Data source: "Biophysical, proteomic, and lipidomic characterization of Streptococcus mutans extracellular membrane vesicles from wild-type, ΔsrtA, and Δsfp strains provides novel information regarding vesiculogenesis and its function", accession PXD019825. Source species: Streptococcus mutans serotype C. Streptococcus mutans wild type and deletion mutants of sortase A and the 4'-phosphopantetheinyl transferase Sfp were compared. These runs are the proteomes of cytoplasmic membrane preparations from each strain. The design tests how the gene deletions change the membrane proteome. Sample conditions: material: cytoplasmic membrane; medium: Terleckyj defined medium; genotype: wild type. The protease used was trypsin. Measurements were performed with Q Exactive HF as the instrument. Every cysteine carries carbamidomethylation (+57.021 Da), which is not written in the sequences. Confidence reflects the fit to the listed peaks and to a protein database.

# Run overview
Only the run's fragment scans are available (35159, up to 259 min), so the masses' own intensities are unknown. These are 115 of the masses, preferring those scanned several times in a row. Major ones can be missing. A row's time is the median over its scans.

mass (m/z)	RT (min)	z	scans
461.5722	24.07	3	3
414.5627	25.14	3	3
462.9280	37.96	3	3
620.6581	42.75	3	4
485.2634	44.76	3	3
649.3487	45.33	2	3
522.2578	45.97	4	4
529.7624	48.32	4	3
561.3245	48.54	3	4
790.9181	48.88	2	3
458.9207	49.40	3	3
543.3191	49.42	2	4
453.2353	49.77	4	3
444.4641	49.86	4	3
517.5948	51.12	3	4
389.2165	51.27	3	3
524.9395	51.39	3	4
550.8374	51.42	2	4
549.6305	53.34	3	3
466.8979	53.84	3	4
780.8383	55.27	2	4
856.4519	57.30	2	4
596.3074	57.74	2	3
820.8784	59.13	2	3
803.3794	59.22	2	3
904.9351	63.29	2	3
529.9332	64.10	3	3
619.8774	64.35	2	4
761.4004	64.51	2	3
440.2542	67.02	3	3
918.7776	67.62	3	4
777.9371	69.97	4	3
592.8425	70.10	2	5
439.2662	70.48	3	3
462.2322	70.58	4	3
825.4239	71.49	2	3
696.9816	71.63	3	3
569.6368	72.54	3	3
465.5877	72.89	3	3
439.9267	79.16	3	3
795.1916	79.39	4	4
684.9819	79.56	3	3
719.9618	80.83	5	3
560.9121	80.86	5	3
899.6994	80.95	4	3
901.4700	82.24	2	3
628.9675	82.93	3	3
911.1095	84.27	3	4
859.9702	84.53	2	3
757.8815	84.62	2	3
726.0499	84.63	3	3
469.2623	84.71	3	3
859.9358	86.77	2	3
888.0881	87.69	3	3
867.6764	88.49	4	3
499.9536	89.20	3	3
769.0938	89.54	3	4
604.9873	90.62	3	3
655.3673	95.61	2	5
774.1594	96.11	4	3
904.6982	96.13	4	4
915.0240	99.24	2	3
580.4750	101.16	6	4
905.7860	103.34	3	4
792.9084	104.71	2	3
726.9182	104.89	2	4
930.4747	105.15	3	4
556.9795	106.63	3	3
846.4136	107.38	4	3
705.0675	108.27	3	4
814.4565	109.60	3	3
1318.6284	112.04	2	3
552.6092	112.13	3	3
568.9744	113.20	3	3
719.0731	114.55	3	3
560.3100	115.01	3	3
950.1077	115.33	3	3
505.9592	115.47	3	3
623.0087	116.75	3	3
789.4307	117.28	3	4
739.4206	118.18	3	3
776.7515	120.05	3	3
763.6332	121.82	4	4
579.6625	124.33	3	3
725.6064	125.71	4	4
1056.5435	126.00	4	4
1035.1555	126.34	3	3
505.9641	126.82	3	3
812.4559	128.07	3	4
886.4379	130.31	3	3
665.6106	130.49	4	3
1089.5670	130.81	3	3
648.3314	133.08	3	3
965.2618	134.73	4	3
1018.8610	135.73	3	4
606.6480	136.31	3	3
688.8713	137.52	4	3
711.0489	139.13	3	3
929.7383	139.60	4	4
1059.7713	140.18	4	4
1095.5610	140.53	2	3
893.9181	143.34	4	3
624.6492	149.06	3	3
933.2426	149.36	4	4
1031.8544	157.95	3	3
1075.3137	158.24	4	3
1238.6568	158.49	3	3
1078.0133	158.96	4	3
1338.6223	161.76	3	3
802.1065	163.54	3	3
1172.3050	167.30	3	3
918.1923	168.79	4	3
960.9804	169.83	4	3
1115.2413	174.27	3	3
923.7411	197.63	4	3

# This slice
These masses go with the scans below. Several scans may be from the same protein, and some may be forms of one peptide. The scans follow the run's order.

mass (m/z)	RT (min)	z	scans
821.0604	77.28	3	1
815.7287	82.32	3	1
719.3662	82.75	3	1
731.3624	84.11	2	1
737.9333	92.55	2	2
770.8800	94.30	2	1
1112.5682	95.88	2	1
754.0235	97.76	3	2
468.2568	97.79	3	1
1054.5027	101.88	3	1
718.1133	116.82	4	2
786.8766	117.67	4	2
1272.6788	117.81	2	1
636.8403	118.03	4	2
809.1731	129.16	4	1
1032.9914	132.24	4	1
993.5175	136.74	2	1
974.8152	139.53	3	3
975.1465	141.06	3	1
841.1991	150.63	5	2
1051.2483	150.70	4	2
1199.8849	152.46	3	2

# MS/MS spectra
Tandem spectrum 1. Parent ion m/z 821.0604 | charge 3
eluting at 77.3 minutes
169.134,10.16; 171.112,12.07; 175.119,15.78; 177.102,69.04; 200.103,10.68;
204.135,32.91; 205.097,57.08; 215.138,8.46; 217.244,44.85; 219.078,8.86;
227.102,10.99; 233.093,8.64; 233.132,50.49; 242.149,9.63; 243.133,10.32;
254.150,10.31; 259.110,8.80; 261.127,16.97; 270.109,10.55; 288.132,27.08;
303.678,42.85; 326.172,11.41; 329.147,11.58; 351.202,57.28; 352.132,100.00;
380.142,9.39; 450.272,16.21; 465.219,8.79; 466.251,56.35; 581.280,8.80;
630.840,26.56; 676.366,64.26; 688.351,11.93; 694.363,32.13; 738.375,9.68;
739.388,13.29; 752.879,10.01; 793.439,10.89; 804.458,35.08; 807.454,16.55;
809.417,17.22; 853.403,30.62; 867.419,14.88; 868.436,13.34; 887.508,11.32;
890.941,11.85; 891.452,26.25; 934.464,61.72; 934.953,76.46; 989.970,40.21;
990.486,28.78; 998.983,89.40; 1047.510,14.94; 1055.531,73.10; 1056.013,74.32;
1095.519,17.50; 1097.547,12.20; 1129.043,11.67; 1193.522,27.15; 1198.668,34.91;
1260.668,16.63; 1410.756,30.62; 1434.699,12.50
Ion assignments: 204.135 = y(2), 351.202 = y(3), 450.272 = y(4), 676.366 = y(6), 804.458 = y(7), 1260.668 = y(11), 630.840 = y(11)(2+), 688.351 = y(12)(2+), 752.879 = y(13)(2+), 809.417 = y(14)(2+), 890.941 = y(15)(2+), 934.464 = y(16)(2+), 998.983 = y(17)(2+), 1055.531 = y(18)(2+), 1129.043 = y(19)(2+), 205.097 = b(2), 352.132 = b(3), 465.219 = b(4), 989.970 = y(17)-H2O(2+), 288.132 = b(3)-CH4SO, 177.102 = a(2), 215.138 = internal-IE-CO, 227.102 = internal-PE, 233.132 = internal-M[+15.9949]I-CO, 243.133 = internal-IE, 261.127 = internal-M[+15.9949]I, 326.172 = internal-PEV
Call: GFM[+15.9949]IESYLEDGRQDKPEVFGK
Match probability: 0.99

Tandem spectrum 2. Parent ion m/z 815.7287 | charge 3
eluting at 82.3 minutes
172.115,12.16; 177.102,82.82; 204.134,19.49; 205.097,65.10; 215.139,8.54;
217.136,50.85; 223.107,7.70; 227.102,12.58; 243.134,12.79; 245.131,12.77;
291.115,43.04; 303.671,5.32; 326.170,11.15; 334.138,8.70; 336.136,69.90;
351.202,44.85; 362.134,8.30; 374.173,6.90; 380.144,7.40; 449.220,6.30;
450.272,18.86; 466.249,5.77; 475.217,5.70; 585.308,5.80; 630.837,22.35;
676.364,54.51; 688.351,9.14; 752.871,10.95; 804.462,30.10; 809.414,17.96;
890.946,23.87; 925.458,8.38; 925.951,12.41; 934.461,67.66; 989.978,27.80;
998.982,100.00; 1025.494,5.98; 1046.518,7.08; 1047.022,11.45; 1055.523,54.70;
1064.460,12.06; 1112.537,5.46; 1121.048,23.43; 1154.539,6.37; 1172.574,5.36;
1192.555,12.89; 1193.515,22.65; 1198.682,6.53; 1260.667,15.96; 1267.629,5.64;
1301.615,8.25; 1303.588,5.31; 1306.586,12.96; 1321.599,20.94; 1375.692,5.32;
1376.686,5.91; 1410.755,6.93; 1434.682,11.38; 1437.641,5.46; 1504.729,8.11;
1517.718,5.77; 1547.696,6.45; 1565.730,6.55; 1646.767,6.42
Compared with scan 1, this peptide measures about 16.00 Da lighter. Recurring here: that scan's y(11)(2+), y(12)(2+), y(13)(2+), y(14)(2+), y(15)(2+), y(16)(2+), y(17)(2+) and y(18)(2+). Shifted by that mass, divided by the ion's charge: scan 1's b(3) to 336.136, b(4) to 449.220, y(19)(2+) to 1121.048.
Ion assignments: 204.134 = y(2), 351.202 = y(3), 450.272 = y(4), 676.364 = y(6), 804.462 = y(7), 1260.667 = y(11), 630.837 = y(11)(2+), 1375.692 = y(12), 688.351 = y(12)(2+), 1504.729 = y(13), 752.871 = y(13)(2+), 809.414 = y(14)(2+), 890.946 = y(15)(2+), 934.461 = y(16)(2+), 998.982 = y(17)(2+), 1055.523 = y(18)(2+), 1121.048 = y(19)(2+), 205.097 = b(2), 336.136 = b(3), 449.220 = b(4), 925.458 = y(16)-H2O(2+), 925.951 = y(16)-NH3(2+), 989.978 = y(17)-H2O(2+), 1046.518 = y(18)-H2O(2+), 177.102 = a(2), 215.139 = internal-IE-CO, 217.136 = internal-MI-CO, 227.102 = internal-PE, 243.134 = internal-IE, 245.131 = internal-MI, 326.170 = internal-PEV, 362.134 = internal-ESY-H2O, 374.173 = internal-MIE, 380.144 = internal-ESY, 1047.022 = y(18)-H2O(2+) isotope, 1376.686 = y(12) isotope
Call: GFMIESYLEDGRQDKPEVFGK
Match probability: 0.99

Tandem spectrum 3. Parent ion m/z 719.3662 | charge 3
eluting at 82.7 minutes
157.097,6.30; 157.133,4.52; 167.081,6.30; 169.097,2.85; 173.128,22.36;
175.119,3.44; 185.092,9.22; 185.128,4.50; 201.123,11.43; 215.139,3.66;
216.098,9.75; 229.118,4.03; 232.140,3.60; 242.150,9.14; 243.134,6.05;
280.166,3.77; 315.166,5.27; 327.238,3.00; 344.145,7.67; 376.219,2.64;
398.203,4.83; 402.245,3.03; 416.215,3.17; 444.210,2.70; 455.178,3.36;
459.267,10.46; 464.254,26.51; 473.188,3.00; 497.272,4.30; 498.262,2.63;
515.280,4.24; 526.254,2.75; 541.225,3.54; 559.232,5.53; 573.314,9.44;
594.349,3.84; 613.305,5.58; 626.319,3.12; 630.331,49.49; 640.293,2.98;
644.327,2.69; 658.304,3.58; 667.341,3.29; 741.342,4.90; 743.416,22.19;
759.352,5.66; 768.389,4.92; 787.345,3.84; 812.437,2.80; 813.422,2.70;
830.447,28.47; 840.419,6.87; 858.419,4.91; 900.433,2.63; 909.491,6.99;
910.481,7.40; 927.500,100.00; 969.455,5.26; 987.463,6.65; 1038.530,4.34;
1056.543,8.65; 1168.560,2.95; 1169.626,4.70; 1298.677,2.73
Ion assignments: 175.119 = y(1), 232.140 = y(2), 402.245 = y(4), 459.267 = y(5), 573.314 = y(6), 630.331 = y(7), 743.416 = y(8), 830.447 = y(9), 927.500 = y(10), 464.254 = y(10)(2+), 1056.543 = y(11), 1169.626 = y(12), 1298.677 = y(13), 201.123 = b(2), 416.215 = b(4), 515.280 = b(5), 644.327 = b(6), 759.352 = b(7), 858.419 = b(8), 987.463 = b(9), 613.305 = y(7)-NH3, 812.437 = y(9)-H2O, 813.422 = y(9)-NH3, 909.491 = y(10)-H2O, 910.481 = y(10)-NH3, 1038.530 = y(11)-H2O, 398.203 = b(4)-H2O, 497.272 = b(5)-H2O, 626.319 = b(6)-H2O, 741.342 = b(7)-H2O, 969.455 = b(9)-H2O, 173.128 = a(2), 157.097 = internal-PS-CO, 167.081 = internal-PS-H2O, 185.092 = internal-PS, 215.139 = internal-EL-CO, 216.098 = internal-SQ, 229.118 = internal-VE, 243.134 = internal-EL, 315.166 = internal-SQV, 344.145 = internal-VED, 444.210 = internal-SQVE, 473.188 = internal-EDVE
Call: SISQVEDVELEPSLGNGGLGR
Match probability: 0.99
Apparently also in the isolation window: ALGLPAFSAYSANQTYQTQK, charge 3, m/z 720.36; its peaks: 185.128 = b(2), 242.150 = b(3), 376.219 = y(3), 667.341 = y(5), 768.389 = y(6), 1168.560 = y(10)

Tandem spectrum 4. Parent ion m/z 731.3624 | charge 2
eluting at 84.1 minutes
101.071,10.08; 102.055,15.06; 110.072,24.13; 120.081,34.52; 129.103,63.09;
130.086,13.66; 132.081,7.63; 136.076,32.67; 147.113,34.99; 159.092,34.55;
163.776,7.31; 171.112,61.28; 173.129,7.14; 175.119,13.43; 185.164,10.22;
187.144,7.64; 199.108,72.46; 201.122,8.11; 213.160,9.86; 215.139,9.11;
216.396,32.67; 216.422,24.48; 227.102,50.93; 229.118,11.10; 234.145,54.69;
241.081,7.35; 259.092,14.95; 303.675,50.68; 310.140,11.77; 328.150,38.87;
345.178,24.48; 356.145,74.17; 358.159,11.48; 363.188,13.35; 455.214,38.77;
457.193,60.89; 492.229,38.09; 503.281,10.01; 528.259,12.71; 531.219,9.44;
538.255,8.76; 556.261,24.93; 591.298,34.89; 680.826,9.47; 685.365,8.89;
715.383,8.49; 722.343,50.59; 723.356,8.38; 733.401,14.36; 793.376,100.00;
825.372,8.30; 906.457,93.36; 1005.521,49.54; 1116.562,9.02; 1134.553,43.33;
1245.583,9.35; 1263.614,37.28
Ion assignments: 147.113 = y(1), 234.145 = y(2), 363.188 = y(3), 492.229 = y(4), 591.298 = y(5), 722.343 = y(6), 793.376 = y(7), 906.457 = y(8), 1005.521 = y(9), 1263.614 = y(11), 199.108 = b(2), 328.150 = b(3), 457.193 = b(4), 556.261 = b(5), 129.103 = y(1)-H2O, 130.086 = y(1)-NH3, 345.178 = y(3)-H2O, 1116.562 = y(10)-H2O, 310.140 = b(3)-H2O, 538.255 = b(5)-H2O, 171.112 = a(2), 185.164 = internal-VL-CO, 201.122 = internal-EV-CO, 213.160 = internal-VL, 227.102 = internal-PE, 229.118 = internal-EV, 241.081 = internal-EE-H2O, 259.092 = internal-EE, 356.145 = internal-PEE, 358.159 = internal-EEV, 455.214 = internal-PEEV, 102.055 = E immonium
Call: TPEEVLAMVEESK
Match probability: 0.99

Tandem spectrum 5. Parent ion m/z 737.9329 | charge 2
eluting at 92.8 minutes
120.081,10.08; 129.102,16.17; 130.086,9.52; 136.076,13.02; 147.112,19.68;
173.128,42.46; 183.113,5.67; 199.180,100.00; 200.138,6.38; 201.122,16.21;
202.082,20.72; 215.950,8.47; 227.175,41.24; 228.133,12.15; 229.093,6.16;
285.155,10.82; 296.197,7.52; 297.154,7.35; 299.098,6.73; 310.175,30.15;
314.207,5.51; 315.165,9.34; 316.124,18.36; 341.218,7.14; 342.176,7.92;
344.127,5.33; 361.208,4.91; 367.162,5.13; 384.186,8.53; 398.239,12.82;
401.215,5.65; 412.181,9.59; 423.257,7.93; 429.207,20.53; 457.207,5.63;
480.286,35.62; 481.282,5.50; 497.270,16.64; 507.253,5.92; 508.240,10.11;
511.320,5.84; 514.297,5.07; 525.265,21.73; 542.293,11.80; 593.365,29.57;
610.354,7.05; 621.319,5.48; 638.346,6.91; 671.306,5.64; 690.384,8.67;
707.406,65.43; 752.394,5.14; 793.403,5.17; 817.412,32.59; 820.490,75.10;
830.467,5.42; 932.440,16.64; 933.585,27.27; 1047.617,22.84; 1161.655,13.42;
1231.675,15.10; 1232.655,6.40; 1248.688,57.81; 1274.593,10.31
Ion assignments: 147.112 = y(1), 310.175 = y(2), 423.257 = y(3), 593.365 = y(5), 707.406 = y(6), 820.490 = y(7), 1047.617 = y(9), 1161.655 = y(10), 1248.688 = y(11), 227.175 = b(2), 314.207 = b(3), 542.293 = b(5), 129.102 = y(1)-H2O, 130.086 = y(1)-NH3, 690.384 = y(6)-NH3, 1231.675 = y(11)-NH3, 296.197 = b(3)-H2O, 525.265 = b(5)-NH3, 638.346 = b(6)-NH3, 199.180 = a(2), 514.297 = a(5), 173.128 = internal-LS-CO, 183.113 = internal-LS-H2O, 200.138 = internal-NL-CO, 201.122 = internal-LS, 202.082 = internal-SN, 228.133 = internal-NL, 229.093 = internal-NN, 285.155 = internal-NLG, 297.154 = internal-LSN-H2O, 315.165 = internal-LSN, 316.124 = internal-SNN, 341.218 = internal-NLI, 342.176 = internal-NNL, 398.239 = internal-INLG, 429.207 = internal-LSNN, 136.076 = Y immonium
Call: LLSNNLINLGLYK
Match probability: 0.99

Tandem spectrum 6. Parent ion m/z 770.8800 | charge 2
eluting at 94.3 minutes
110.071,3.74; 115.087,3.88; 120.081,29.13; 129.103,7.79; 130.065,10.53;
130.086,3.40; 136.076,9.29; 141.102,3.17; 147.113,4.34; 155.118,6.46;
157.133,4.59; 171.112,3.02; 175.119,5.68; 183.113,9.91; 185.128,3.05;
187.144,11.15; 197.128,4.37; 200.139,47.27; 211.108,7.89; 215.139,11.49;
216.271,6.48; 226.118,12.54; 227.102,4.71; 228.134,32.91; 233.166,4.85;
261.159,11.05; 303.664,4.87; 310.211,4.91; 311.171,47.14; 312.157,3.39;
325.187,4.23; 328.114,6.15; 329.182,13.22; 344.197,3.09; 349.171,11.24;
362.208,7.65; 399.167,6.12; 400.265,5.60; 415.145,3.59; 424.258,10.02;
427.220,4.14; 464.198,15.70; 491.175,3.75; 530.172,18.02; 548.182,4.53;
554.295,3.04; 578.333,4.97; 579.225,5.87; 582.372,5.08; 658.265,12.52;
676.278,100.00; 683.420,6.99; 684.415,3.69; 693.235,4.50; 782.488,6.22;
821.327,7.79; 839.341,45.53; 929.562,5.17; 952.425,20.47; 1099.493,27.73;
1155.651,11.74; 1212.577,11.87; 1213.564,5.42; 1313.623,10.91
Ion assignments: 147.113 = y(1), 349.171 = y(3), 464.198 = y(4), 579.225 = y(5), 676.278 = y(6), 839.341 = y(7), 952.425 = y(8), 1099.493 = y(9), 1212.577 = y(10), 1313.623 = y(11), 228.134 = b(2), 329.182 = b(3), 129.103 = y(1)-H2O, 130.086 = y(1)-NH3, 658.265 = y(6)-H2O, 821.327 = y(7)-H2O, 211.108 = b(2)-NH3, 311.171 = b(3)-H2O, 312.157 = b(3)-NH3, 424.258 = b(4)-H2O, 200.139 = a(2), 187.144 = internal-LT-CO, 197.128 = internal-LT-H2O, 215.139 = internal-LT, 233.166 = internal-LF-CO, 261.159 = internal-LF, 328.114 = internal-PDD, 344.197 = internal-TLF-H2O, 362.208 = internal-TLF, 415.145 = internal-PDDS, 491.175 = internal-YPDD, 530.172 = internal-PDDSD, 120.081 = F immonium, 136.076 = Y immonium
Call: NLTLFLYPDDSDK
Match probability: 0.99

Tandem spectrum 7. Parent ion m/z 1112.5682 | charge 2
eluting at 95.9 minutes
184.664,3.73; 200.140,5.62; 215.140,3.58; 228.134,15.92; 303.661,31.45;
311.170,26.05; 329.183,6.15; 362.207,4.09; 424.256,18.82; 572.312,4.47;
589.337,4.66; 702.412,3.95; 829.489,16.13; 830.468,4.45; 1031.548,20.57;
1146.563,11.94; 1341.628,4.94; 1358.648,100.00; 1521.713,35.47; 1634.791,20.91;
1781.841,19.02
Ion assignments: 829.489 = y(7), 1031.548 = y(9), 1146.563 = y(10), 1358.648 = y(12), 1521.713 = y(13), 1634.791 = y(14), 1781.841 = y(15), 228.134 = b(2), 329.183 = b(3), 589.337 = b(5), 702.412 = b(6), 1341.628 = y(12)-NH3, 311.170 = b(3)-H2O, 424.256 = b(4)-H2O, 572.312 = b(5)-NH3, 200.140 = a(2), 215.140 = internal-LT, 362.207 = internal-TLF
Call: NLTLFLYPDDSDKNGELLR selected as M+1
Match probability: 0.99

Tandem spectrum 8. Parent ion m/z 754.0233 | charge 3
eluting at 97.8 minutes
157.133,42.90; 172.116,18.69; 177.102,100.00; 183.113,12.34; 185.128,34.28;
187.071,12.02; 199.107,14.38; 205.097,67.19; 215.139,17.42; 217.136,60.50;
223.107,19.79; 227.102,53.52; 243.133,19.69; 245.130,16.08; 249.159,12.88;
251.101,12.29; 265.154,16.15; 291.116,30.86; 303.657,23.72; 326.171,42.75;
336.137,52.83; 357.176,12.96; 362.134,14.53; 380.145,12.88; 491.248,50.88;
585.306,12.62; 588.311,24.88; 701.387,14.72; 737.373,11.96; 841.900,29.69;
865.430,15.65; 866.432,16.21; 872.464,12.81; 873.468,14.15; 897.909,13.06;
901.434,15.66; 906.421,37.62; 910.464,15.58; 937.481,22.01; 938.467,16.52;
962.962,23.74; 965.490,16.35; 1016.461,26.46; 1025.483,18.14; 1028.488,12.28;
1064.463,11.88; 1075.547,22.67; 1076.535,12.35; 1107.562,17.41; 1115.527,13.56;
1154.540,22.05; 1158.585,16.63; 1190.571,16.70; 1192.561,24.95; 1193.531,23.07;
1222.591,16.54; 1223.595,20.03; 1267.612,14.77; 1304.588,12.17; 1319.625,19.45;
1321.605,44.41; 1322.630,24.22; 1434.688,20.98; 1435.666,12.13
Compared with scan 2, this peptide measures about 185.12 Da lighter. Recurring here: scan 2's b(2) and b(3). Shifted by that mass: that scan's y(4) to 265.154 (y(2) here), y(6) to 491.248 (y(4) here), y(11) to 1075.547 (y(9) here), y(12) to 1190.571 (y(10) here), y(13) to 1319.625 (y(11) here).
Ion assignments: 265.154 = y(2), 491.248 = y(4), 1075.547 = y(9), 1190.571 = y(10), 1319.625 = y(11), 841.900 = y(14)(2+), 906.421 = y(15)(2+), 962.962 = y(16)(2+), 1028.488 = y(17)(2+), 205.097 = b(2), 336.137 = b(3), 897.909 = y(15)-NH3(2+), 177.102 = a(2), 326.171 = internal-PEV, 362.134 = internal-ESY-H2O, 380.145 = internal-ESY
Call: GFMIESYLEDGRQDKPEVF
Match probability: 0.99

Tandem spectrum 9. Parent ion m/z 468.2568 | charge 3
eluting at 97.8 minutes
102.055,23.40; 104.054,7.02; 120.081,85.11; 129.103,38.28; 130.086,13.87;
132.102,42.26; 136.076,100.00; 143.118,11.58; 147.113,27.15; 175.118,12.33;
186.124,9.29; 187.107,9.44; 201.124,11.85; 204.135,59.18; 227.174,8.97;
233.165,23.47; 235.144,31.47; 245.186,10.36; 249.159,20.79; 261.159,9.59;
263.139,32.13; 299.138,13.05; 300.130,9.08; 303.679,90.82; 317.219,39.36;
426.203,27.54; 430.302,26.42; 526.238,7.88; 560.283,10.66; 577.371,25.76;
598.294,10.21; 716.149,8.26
Ion assignments: 147.113 = y(1), 204.135 = y(2), 317.219 = y(3), 430.302 = y(4), 577.371 = y(5), 263.139 = b(2), 426.203 = b(3), 129.103 = y(1)-H2O, 130.086 = y(1)-NH3, 186.124 = y(2)-H2O, 187.107 = y(2)-NH3, 235.144 = a(2), 201.124 = internal-IS, 227.174 = internal-LI, 233.165 = internal-FL-CO, 261.159 = internal-FL, 102.055 = E immonium, 120.081 = F immonium, 136.076 = Y immonium
Call: VYYISAEFLIGK
Match probability: 0.99

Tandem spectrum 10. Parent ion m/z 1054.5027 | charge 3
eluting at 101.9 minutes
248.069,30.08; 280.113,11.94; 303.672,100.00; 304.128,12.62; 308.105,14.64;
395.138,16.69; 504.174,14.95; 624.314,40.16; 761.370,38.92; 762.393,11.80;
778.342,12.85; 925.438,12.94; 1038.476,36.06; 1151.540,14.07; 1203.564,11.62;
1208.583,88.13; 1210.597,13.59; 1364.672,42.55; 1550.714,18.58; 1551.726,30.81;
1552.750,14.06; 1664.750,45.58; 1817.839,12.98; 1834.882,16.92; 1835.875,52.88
Ion assignments: 624.314 = y(5), 761.370 = y(6), 1038.476 = y(8), 1208.583 = y(10), 1364.672 = y(12), 1834.882 = y(17), 1817.839 = y(17)-NH3, 248.069 = internal-SC, 308.105 = internal-CF, 395.138 = internal-SCF, 1835.875 = y(17) isotope
Call: LASCFIDSM[+15.9949]ATLGINGEGVGLNYHCGLFK selected as M+1
Match probability: 0.85
Competing matches: LASCFIDSM[+15.9949]ATLGIN[+0.9840]GEGVGLNYHCGLFK, probability 0.05
The 1 Da shift has two readings: isotope or deamidation.

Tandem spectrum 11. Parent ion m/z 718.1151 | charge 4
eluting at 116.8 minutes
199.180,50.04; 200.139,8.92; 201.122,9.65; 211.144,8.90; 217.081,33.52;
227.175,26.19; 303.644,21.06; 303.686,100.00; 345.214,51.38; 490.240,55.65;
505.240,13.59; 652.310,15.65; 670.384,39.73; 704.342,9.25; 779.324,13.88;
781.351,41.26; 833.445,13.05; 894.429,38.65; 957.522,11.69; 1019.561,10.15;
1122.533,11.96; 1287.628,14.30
Ion assignments: 345.214 = y(3), 505.240 = y(4), 652.310 = y(5), 781.351 = y(6), 894.429 = y(7), 1122.533 = y(9), 227.175 = b(2), 199.180 = a(2), 201.122 = internal-IS, 217.081 = internal-SE
Call: IISEDPFKINEIANYDIIEFCPTK
Match probability: 0.90

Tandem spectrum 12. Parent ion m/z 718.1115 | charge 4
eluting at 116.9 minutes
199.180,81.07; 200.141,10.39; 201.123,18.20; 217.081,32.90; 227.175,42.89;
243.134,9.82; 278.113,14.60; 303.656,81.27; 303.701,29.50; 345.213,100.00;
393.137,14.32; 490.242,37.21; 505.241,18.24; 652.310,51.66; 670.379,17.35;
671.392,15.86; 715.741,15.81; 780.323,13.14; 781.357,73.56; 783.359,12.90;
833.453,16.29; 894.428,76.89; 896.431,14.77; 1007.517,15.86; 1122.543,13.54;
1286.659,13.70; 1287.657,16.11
The same precursor as scan 11 and at about the same time. Shared peaks include scan 11's b(2), y(3), y(4), y(5), y(6), y(7) and y(9).
Ion assignments: 345.213 = y(3), 505.241 = y(4), 652.310 = y(5), 781.357 = y(6), 894.428 = y(7), 1007.517 = y(8), 1122.543 = y(9), 227.175 = b(2), 1286.659 = b(11), 199.180 = a(2), 201.123 = internal-IS, 217.081 = internal-SE, 243.134 = internal-EI, 278.113 = internal-NY, 393.137 = internal-NYD, 1287.657 = b(11) isotope
Call: IISEDPFKINEIANYDIIEFCPTK
Match probability: 0.90

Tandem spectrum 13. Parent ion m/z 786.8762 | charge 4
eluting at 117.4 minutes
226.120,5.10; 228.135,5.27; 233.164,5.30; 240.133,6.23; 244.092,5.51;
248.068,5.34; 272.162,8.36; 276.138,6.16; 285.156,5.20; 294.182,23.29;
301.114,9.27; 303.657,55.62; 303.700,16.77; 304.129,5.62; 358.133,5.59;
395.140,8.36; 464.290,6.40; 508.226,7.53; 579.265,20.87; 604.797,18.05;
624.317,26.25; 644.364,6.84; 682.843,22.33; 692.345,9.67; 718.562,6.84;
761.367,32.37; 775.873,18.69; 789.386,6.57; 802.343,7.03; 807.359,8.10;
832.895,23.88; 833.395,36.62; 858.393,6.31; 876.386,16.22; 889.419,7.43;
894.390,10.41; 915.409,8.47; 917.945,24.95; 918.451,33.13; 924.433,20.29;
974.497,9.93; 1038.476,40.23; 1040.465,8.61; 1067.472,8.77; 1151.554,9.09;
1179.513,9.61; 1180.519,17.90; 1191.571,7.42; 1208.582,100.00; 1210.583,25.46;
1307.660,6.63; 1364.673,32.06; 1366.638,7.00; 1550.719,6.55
Ion assignments: 294.182 = y(2), 464.290 = y(4), 624.317 = y(5), 761.367 = y(6), 924.433 = y(7), 1038.476 = y(8), 1151.554 = y(9), 1208.582 = y(10), 604.797 = y(10)(2+), 1307.660 = y(11), 1364.673 = y(12), 682.843 = y(12)(2+), 1550.719 = y(14), 775.873 = y(14)(2+), 832.895 = y(15)(2+), 917.945 = y(17)(2+), 974.497 = y(18)(2+), 272.162 = b(3), 579.265 = b(5), 692.345 = b(6), 807.359 = b(7), 894.390 = b(8), 1191.571 = y(10)-NH3, 876.386 = b(8)-H2O, 1179.513 = b(11)-H2O, 228.135 = internal-IN, 244.092 = internal-GEG, 248.068 = internal-SC, 285.156 = internal-GIN, 301.114 = internal-NGE, 358.133 = internal-NGEG, 395.140 = internal-SCF, 833.395 = y(15)(2+) isotope, 918.451 = y(17)(2+) isotope
Call: LASCFIDSMATLGINGEGVGLNYHCGLFK
Match probability: 0.99

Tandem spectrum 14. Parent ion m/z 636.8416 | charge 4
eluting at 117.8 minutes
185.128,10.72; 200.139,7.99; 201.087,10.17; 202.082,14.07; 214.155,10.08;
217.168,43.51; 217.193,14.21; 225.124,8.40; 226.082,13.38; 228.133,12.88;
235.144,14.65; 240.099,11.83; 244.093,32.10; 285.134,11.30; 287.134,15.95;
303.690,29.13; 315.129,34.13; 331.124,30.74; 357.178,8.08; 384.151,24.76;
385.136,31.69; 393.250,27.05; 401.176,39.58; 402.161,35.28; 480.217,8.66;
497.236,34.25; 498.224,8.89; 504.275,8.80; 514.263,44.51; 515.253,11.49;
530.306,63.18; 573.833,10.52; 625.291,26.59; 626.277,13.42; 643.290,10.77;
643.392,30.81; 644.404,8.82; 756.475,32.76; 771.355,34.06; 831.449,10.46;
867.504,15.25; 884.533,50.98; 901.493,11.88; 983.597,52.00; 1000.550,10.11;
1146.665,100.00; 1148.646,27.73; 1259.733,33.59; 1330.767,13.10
Ion assignments: 393.250 = y(3), 530.306 = y(4), 643.392 = y(5), 756.475 = y(6), 884.533 = y(7), 983.597 = y(8), 1146.665 = y(9), 573.833 = y(9)(2+), 1259.733 = y(10), 1330.767 = y(11), 287.134 = b(3), 401.176 = b(4), 514.263 = b(5), 771.355 = b(7), 867.504 = y(7)-NH3, 384.151 = b(4)-NH3, 497.236 = b(5)-NH3, 625.291 = b(6)-H2O, 626.277 = b(6)-NH3, 185.128 = internal-AI, 200.139 = internal-NL-CO, 201.087 = internal-EA, 202.082 = internal-SN, 226.082 = internal-NE-H2O, 228.133 = internal-NL, 244.093 = internal-NE, 285.134 = internal-HF, 315.129 = internal-NEA, 331.124 = internal-SNE, 357.178 = internal-NLE, 402.161 = internal-SNEA
Call: TGQNLEQLSNEAIYVQLLHFVK
Match probability: 0.99

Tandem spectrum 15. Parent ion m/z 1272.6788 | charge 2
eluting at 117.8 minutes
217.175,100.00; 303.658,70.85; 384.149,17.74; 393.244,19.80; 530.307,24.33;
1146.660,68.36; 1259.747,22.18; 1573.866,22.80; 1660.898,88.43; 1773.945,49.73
The same neutral mass as scan 14, in a different charge state and at about the same time. Shared peaks include that scan's y(3), y(4), y(9) and y(10).
Ion assignments: 393.244 = y(3), 530.307 = y(4), 1146.660 = y(9), 1259.747 = y(10), 1573.866 = y(13), 1660.898 = y(14), 384.149 = b(4)-NH3
Call: TGQNLEQLSNEAIYVQLLHFVK
Match probability: 0.90

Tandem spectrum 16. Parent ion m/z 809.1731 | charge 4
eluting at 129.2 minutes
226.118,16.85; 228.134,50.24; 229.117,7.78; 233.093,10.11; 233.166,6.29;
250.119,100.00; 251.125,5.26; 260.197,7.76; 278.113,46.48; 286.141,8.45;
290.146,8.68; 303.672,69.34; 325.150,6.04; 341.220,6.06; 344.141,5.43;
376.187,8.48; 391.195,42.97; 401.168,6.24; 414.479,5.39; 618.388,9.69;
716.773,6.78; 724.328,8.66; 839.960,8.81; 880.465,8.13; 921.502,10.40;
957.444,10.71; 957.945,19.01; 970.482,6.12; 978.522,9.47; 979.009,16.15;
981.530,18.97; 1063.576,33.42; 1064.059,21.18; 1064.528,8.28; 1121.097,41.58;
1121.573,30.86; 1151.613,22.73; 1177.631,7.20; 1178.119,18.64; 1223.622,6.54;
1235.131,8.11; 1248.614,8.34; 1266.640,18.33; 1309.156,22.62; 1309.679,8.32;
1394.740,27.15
Ion assignments: 260.197 = y(2), 618.388 = y(5), 880.465 = y(7), 981.530 = y(8), 1151.613 = y(10), 1266.640 = y(11), 1394.740 = y(12), 978.522 = y(17)(2+), 1063.576 = y(19)(2+), 1121.097 = y(20)(2+), 1177.631 = y(21)(2+), 1235.131 = y(22)(2+), 278.113 = b(2), 391.195 = b(3), 250.119 = a(2), 228.134 = internal-LN, 229.117 = internal-DI, 286.141 = internal-IDG, 341.220 = internal-LNL, 376.187 = internal-LFD, 401.168 = internal-DIDG
Call: NYLNLFDIDGLDYGLIKDGITFDKTEIK
Match probability: 0.99

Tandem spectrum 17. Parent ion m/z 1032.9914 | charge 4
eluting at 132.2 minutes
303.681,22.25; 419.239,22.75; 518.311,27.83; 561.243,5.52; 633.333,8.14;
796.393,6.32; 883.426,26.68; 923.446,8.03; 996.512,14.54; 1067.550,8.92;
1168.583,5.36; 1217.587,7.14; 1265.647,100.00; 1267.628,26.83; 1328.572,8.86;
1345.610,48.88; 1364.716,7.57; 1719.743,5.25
Ion assignments: 419.239 = y(3), 518.311 = y(4), 633.333 = y(5), 796.393 = y(6), 883.426 = y(7), 996.512 = y(8), 1067.550 = y(9), 1168.583 = y(10), 1265.647 = y(11), 1364.716 = y(12), 1345.610 = b(11), 1328.572 = b(11)-NH3, 561.243 = internal-PNYW
Call: QVFRDNQQEAEPNYWIEDDSWLVPTAISYDVPFR selected as M+1
Match probability: 0.85

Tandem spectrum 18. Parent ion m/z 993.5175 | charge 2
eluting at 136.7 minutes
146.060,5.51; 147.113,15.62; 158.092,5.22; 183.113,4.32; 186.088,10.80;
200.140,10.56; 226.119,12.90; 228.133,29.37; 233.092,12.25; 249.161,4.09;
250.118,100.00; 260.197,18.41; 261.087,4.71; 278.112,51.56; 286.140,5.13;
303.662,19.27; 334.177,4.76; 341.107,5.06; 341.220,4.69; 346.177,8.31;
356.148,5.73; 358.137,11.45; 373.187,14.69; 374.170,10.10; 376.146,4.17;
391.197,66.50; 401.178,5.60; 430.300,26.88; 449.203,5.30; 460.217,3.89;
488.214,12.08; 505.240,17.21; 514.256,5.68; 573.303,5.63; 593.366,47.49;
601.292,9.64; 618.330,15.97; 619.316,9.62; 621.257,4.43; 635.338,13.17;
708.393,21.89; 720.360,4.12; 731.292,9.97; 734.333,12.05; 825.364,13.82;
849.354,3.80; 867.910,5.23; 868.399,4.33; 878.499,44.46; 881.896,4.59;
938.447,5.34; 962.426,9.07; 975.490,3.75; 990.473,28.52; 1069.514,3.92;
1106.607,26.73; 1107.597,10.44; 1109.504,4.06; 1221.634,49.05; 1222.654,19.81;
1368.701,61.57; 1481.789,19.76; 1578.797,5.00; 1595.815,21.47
Against scan 16, this peptide measures about 1247.64 Da lighter. Shared peaks include scan 16's b(2), b(3) and y(2).
Ion assignments: 147.113 = y(1), 260.197 = y(2), 430.300 = y(4), 593.366 = y(5), 708.393 = y(6), 878.499 = y(8), 1106.607 = y(10), 1221.634 = y(11), 1368.701 = y(12), 1481.789 = y(13), 1595.815 = y(14), 278.112 = b(2), 391.197 = b(3), 505.240 = b(4), 618.330 = b(5), 1578.797 = y(14)-NH3, 261.087 = b(2)-NH3, 373.187 = b(3)-H2O, 374.170 = b(3)-NH3, 488.214 = b(4)-NH3, 601.292 = b(5)-NH3, 975.490 = b(8)-H2O, 250.118 = a(2), 200.140 = internal-LN-CO, 228.133 = internal-LN, 286.140 = internal-IDG, 334.177 = internal-YGL, 341.220 = internal-LNL, 449.203 = internal-GLDY
Call: NYLNLFDIDGLDYGLIK
Match probability: 0.99

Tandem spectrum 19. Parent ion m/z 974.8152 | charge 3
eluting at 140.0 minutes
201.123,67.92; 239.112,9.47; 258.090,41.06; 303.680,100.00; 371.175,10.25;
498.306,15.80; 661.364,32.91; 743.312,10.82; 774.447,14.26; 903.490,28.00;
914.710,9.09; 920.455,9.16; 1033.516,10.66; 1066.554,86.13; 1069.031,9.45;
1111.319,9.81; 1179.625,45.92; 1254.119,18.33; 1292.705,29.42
Ion assignments: 498.306 = y(4), 661.364 = y(5), 774.447 = y(6), 903.490 = y(7), 1066.554 = y(8), 201.123 = b(2), 239.112 = internal-HT, 258.090 = internal-PC, 371.175 = internal-PCL, 743.312 = internal-PCLGWE
Call: SITDPCLGWENTQQLIYEIYHTLK
Match probability: 0.90

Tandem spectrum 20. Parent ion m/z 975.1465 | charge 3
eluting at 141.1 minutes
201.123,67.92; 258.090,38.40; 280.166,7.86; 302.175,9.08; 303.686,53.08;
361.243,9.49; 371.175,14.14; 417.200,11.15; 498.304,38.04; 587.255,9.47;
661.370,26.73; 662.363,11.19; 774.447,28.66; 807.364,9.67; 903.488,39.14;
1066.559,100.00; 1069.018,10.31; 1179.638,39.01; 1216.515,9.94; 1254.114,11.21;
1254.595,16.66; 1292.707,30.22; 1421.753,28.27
Compared with scan 19, the neutral mass is about 0.99 Da heavier. Shared peaks include that scan's b(2), y(4), y(5), y(6), y(7) and y(8).
Ion assignments: 361.243 = y(3), 498.304 = y(4), 661.370 = y(5), 774.447 = y(6), 903.488 = y(7), 1066.559 = y(8), 1179.638 = y(9), 1292.707 = y(10), 1421.753 = y(11), 1069.018 = y(17)(2+), 1254.114 = y(20)(2+), 201.123 = b(2), 302.175 = b(3), 417.200 = b(4), 258.090 = internal-PC, 371.175 = internal-PCL
Call: SITDPCLGWENTQQ[+0.9840]LIYEIYHTLK
Match probability: 0.55
Competing matches: SITDPCLGWEN[+0.9840]TQQLIYEIYHTLK, probability 0.20; SITDPCLGWENTQ[+0.9840]QLIYEIYHTLK, probability 0.10; SITDPCLGWENTQQLIYEIYHTLK selected as M+1, probability 0.10

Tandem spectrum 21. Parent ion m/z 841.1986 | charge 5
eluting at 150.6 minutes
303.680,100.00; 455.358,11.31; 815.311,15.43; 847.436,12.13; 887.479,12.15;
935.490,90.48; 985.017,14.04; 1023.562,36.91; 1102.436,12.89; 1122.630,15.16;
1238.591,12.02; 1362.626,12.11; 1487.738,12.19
Ion assignments: 1023.562 = y(8), 1122.630 = y(9), 1487.738 = y(12), 935.490 = y(16)(2+), 985.017 = y(17)(2+), 815.311 = b(7)
Call: DNQQEAEPNYWIEDDSWLVPTAISYDVPFRDFTLK
Match probability: 0.60

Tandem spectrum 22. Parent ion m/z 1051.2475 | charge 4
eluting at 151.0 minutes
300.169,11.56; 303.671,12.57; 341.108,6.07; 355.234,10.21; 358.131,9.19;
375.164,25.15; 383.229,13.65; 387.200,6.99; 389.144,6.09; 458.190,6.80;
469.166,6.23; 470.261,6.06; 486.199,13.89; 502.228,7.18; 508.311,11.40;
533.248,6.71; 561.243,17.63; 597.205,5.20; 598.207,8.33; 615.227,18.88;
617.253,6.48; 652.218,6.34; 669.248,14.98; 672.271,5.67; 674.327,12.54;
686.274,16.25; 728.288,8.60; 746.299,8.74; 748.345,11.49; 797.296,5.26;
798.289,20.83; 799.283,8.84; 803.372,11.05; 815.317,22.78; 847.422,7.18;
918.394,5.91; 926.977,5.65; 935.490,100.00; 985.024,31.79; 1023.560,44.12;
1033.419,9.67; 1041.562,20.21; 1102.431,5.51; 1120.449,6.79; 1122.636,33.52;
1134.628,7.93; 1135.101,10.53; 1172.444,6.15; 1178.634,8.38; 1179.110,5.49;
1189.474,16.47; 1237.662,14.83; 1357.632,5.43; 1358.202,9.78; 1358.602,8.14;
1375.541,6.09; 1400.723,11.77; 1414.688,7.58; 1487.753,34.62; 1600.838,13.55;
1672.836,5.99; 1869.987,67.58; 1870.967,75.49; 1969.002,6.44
Ion assignments: 508.311 = y(4), 1023.560 = y(8), 1122.636 = y(9), 1237.662 = y(10), 1400.723 = y(11), 1487.753 = y(12), 1600.838 = y(13), 1869.987 = y(16), 935.490 = y(16)(2+), 985.024 = y(17)(2+), 1041.562 = y(18)(2+), 358.131 = b(3), 486.199 = b(4), 615.227 = b(5), 686.274 = b(6), 815.317 = b(7), 1189.474 = b(10), 1375.541 = b(11), 926.977 = y(16)-NH3(2+), 341.108 = b(3)-NH3, 469.166 = b(4)-NH3, 598.207 = b(5)-NH3, 669.248 = b(6)-NH3, 797.296 = b(7)-H2O, 798.289 = b(7)-NH3, 1172.444 = b(10)-NH3, 300.169 = internal-WI, 375.164 = internal-PNY, 383.229 = internal-PTAI, 387.200 = internal-SWL, 389.144 = internal-DSW, 458.190 = internal-QEAE, 470.261 = internal-PTAIS, 502.228 = internal-DSWL, 561.243 = internal-PNYW, 674.327 = internal-PNYWI, 803.372 = internal-PNYWIE
Call: DNQQEAEPNYWIEDDSWLVPTAISYDVPFRDFTLK
Match probability: 0.99

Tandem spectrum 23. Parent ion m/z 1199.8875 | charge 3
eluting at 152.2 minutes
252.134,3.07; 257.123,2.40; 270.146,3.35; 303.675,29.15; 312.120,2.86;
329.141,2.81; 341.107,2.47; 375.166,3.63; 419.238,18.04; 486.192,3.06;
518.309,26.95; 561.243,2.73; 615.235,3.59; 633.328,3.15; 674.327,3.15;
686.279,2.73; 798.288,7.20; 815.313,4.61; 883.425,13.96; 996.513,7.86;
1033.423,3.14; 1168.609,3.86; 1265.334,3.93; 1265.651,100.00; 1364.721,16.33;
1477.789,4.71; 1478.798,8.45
Compared with scan 22, this peptide measures about 604.32 Da lighter. The peaks in common include scan 22's b(4), b(5), b(6) and b(7). Shifted by that mass: scan 22's y(8) to 419.238 (y(3) here), y(9) to 518.309 (y(4) here), y(10) to 633.328 (y(5) here), y(12) to 883.425 (y(7) here), y(13) to 996.513 (y(8) here).
Ion assignments: 419.238 = y(3), 518.309 = y(4), 633.328 = y(5), 883.425 = y(7), 996.513 = y(8), 1168.609 = y(10), 1265.651 = y(11), 1364.721 = y(12), 1477.789 = y(13), 486.192 = b(4), 615.235 = b(5), 686.279 = b(6), 815.313 = b(7), 341.107 = b(3)-NH3, 798.288 = b(7)-NH3, 252.134 = internal-PTA-H2O, 257.123 = internal-QQ, 270.146 = internal-PTA, 375.166 = internal-PNY, 561.243 = internal-PNYW, 674.327 = internal-PNYWI
Call: DNQQEAEPNYWIEDDSWLVPTAISYDVPFR
Match probability: 0.90

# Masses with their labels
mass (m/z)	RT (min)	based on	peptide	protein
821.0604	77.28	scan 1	GFM[+15.9949]IESYLEDGRQDKPEVFGK	aroG
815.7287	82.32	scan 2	GFMIESYLEDGRQDKPEVFGK	aroG
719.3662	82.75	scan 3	SISQVEDVELEPSLGNGGLGR	glgP
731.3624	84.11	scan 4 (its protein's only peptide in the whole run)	TPEEVLAMVEESK	rmpA (rests on one peptide)
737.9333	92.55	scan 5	LLSNNLINLGLYK	glgP
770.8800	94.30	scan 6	NLTLFLYPDDSDK	glgP
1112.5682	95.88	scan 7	NLTLFLYPDDSDKNGELLR selected as M+1	glgP
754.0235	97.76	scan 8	GFMIESYLEDGRQDKPEVF	aroG
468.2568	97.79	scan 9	VYYISAEFLIGK	glgP
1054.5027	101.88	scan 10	LASCFIDSM[+15.9949]ATLGINGEGVGLNYHCGLFK selected as M+1	glgP
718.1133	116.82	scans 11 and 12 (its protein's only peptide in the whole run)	IISEDPFKINEIANYDIIEFCPTK	YCII-related domain-containing protein (A0AAX1K2D1) (rests on one peptide)
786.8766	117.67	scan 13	LASCFIDSMATLGINGEGVGLNYHCGLFK	glgP
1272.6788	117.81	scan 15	TGQNLEQLSNEAIYVQLLHFVK	glgP
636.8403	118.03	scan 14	TGQNLEQLSNEAIYVQLLHFVK	glgP
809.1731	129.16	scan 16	NYLNLFDIDGLDYGLIKDGITFDKTEIK	glgP
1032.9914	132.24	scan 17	QVFRDNQQEAEPNYWIEDDSWLVPTAISYDVPFR selected as M+1	glgP
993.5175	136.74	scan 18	NYLNLFDIDGLDYGLIK	glgP
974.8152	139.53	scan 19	SITDPCLGWENTQQLIYEIYHTLK	aroG
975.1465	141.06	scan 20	SITDPCLGWENTQQ[+0.9840]LIYEIYHTLK (modification uncertain)	aroG
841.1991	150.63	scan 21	DNQQEAEPNYWIEDDSWLVPTAISYDVPFRDFTLK (uncertain)	glgP, if the peptide is right
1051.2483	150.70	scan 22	DNQQEAEPNYWIEDDSWLVPTAISYDVPFRDFTLK	glgP
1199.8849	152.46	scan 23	DNQQEAEPNYWIEDDSWLVPTAISYDVPFR	glgP

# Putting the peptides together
- Scans 1, 2, 8, 19 and 20: 3 peptides of Phospho-2-dehydro-3-deoxyheptonate aldolase (aroG, Q8DSF2). These scans cover residues 298-342 of its 344 residues.
- Scans 3, 5, 6, 7, 9, 10, 13, 14, 15, 16, 17, 18, 22 and 23: 12 peptides of Alpha-1,4 glucan phosphorylase (glgP, A0AAX1K2T9). These scans cover residues 16-37, 52-76, 88-176, 193-220 and 222-240 of its 758 residues. Scan 21 may belong here too.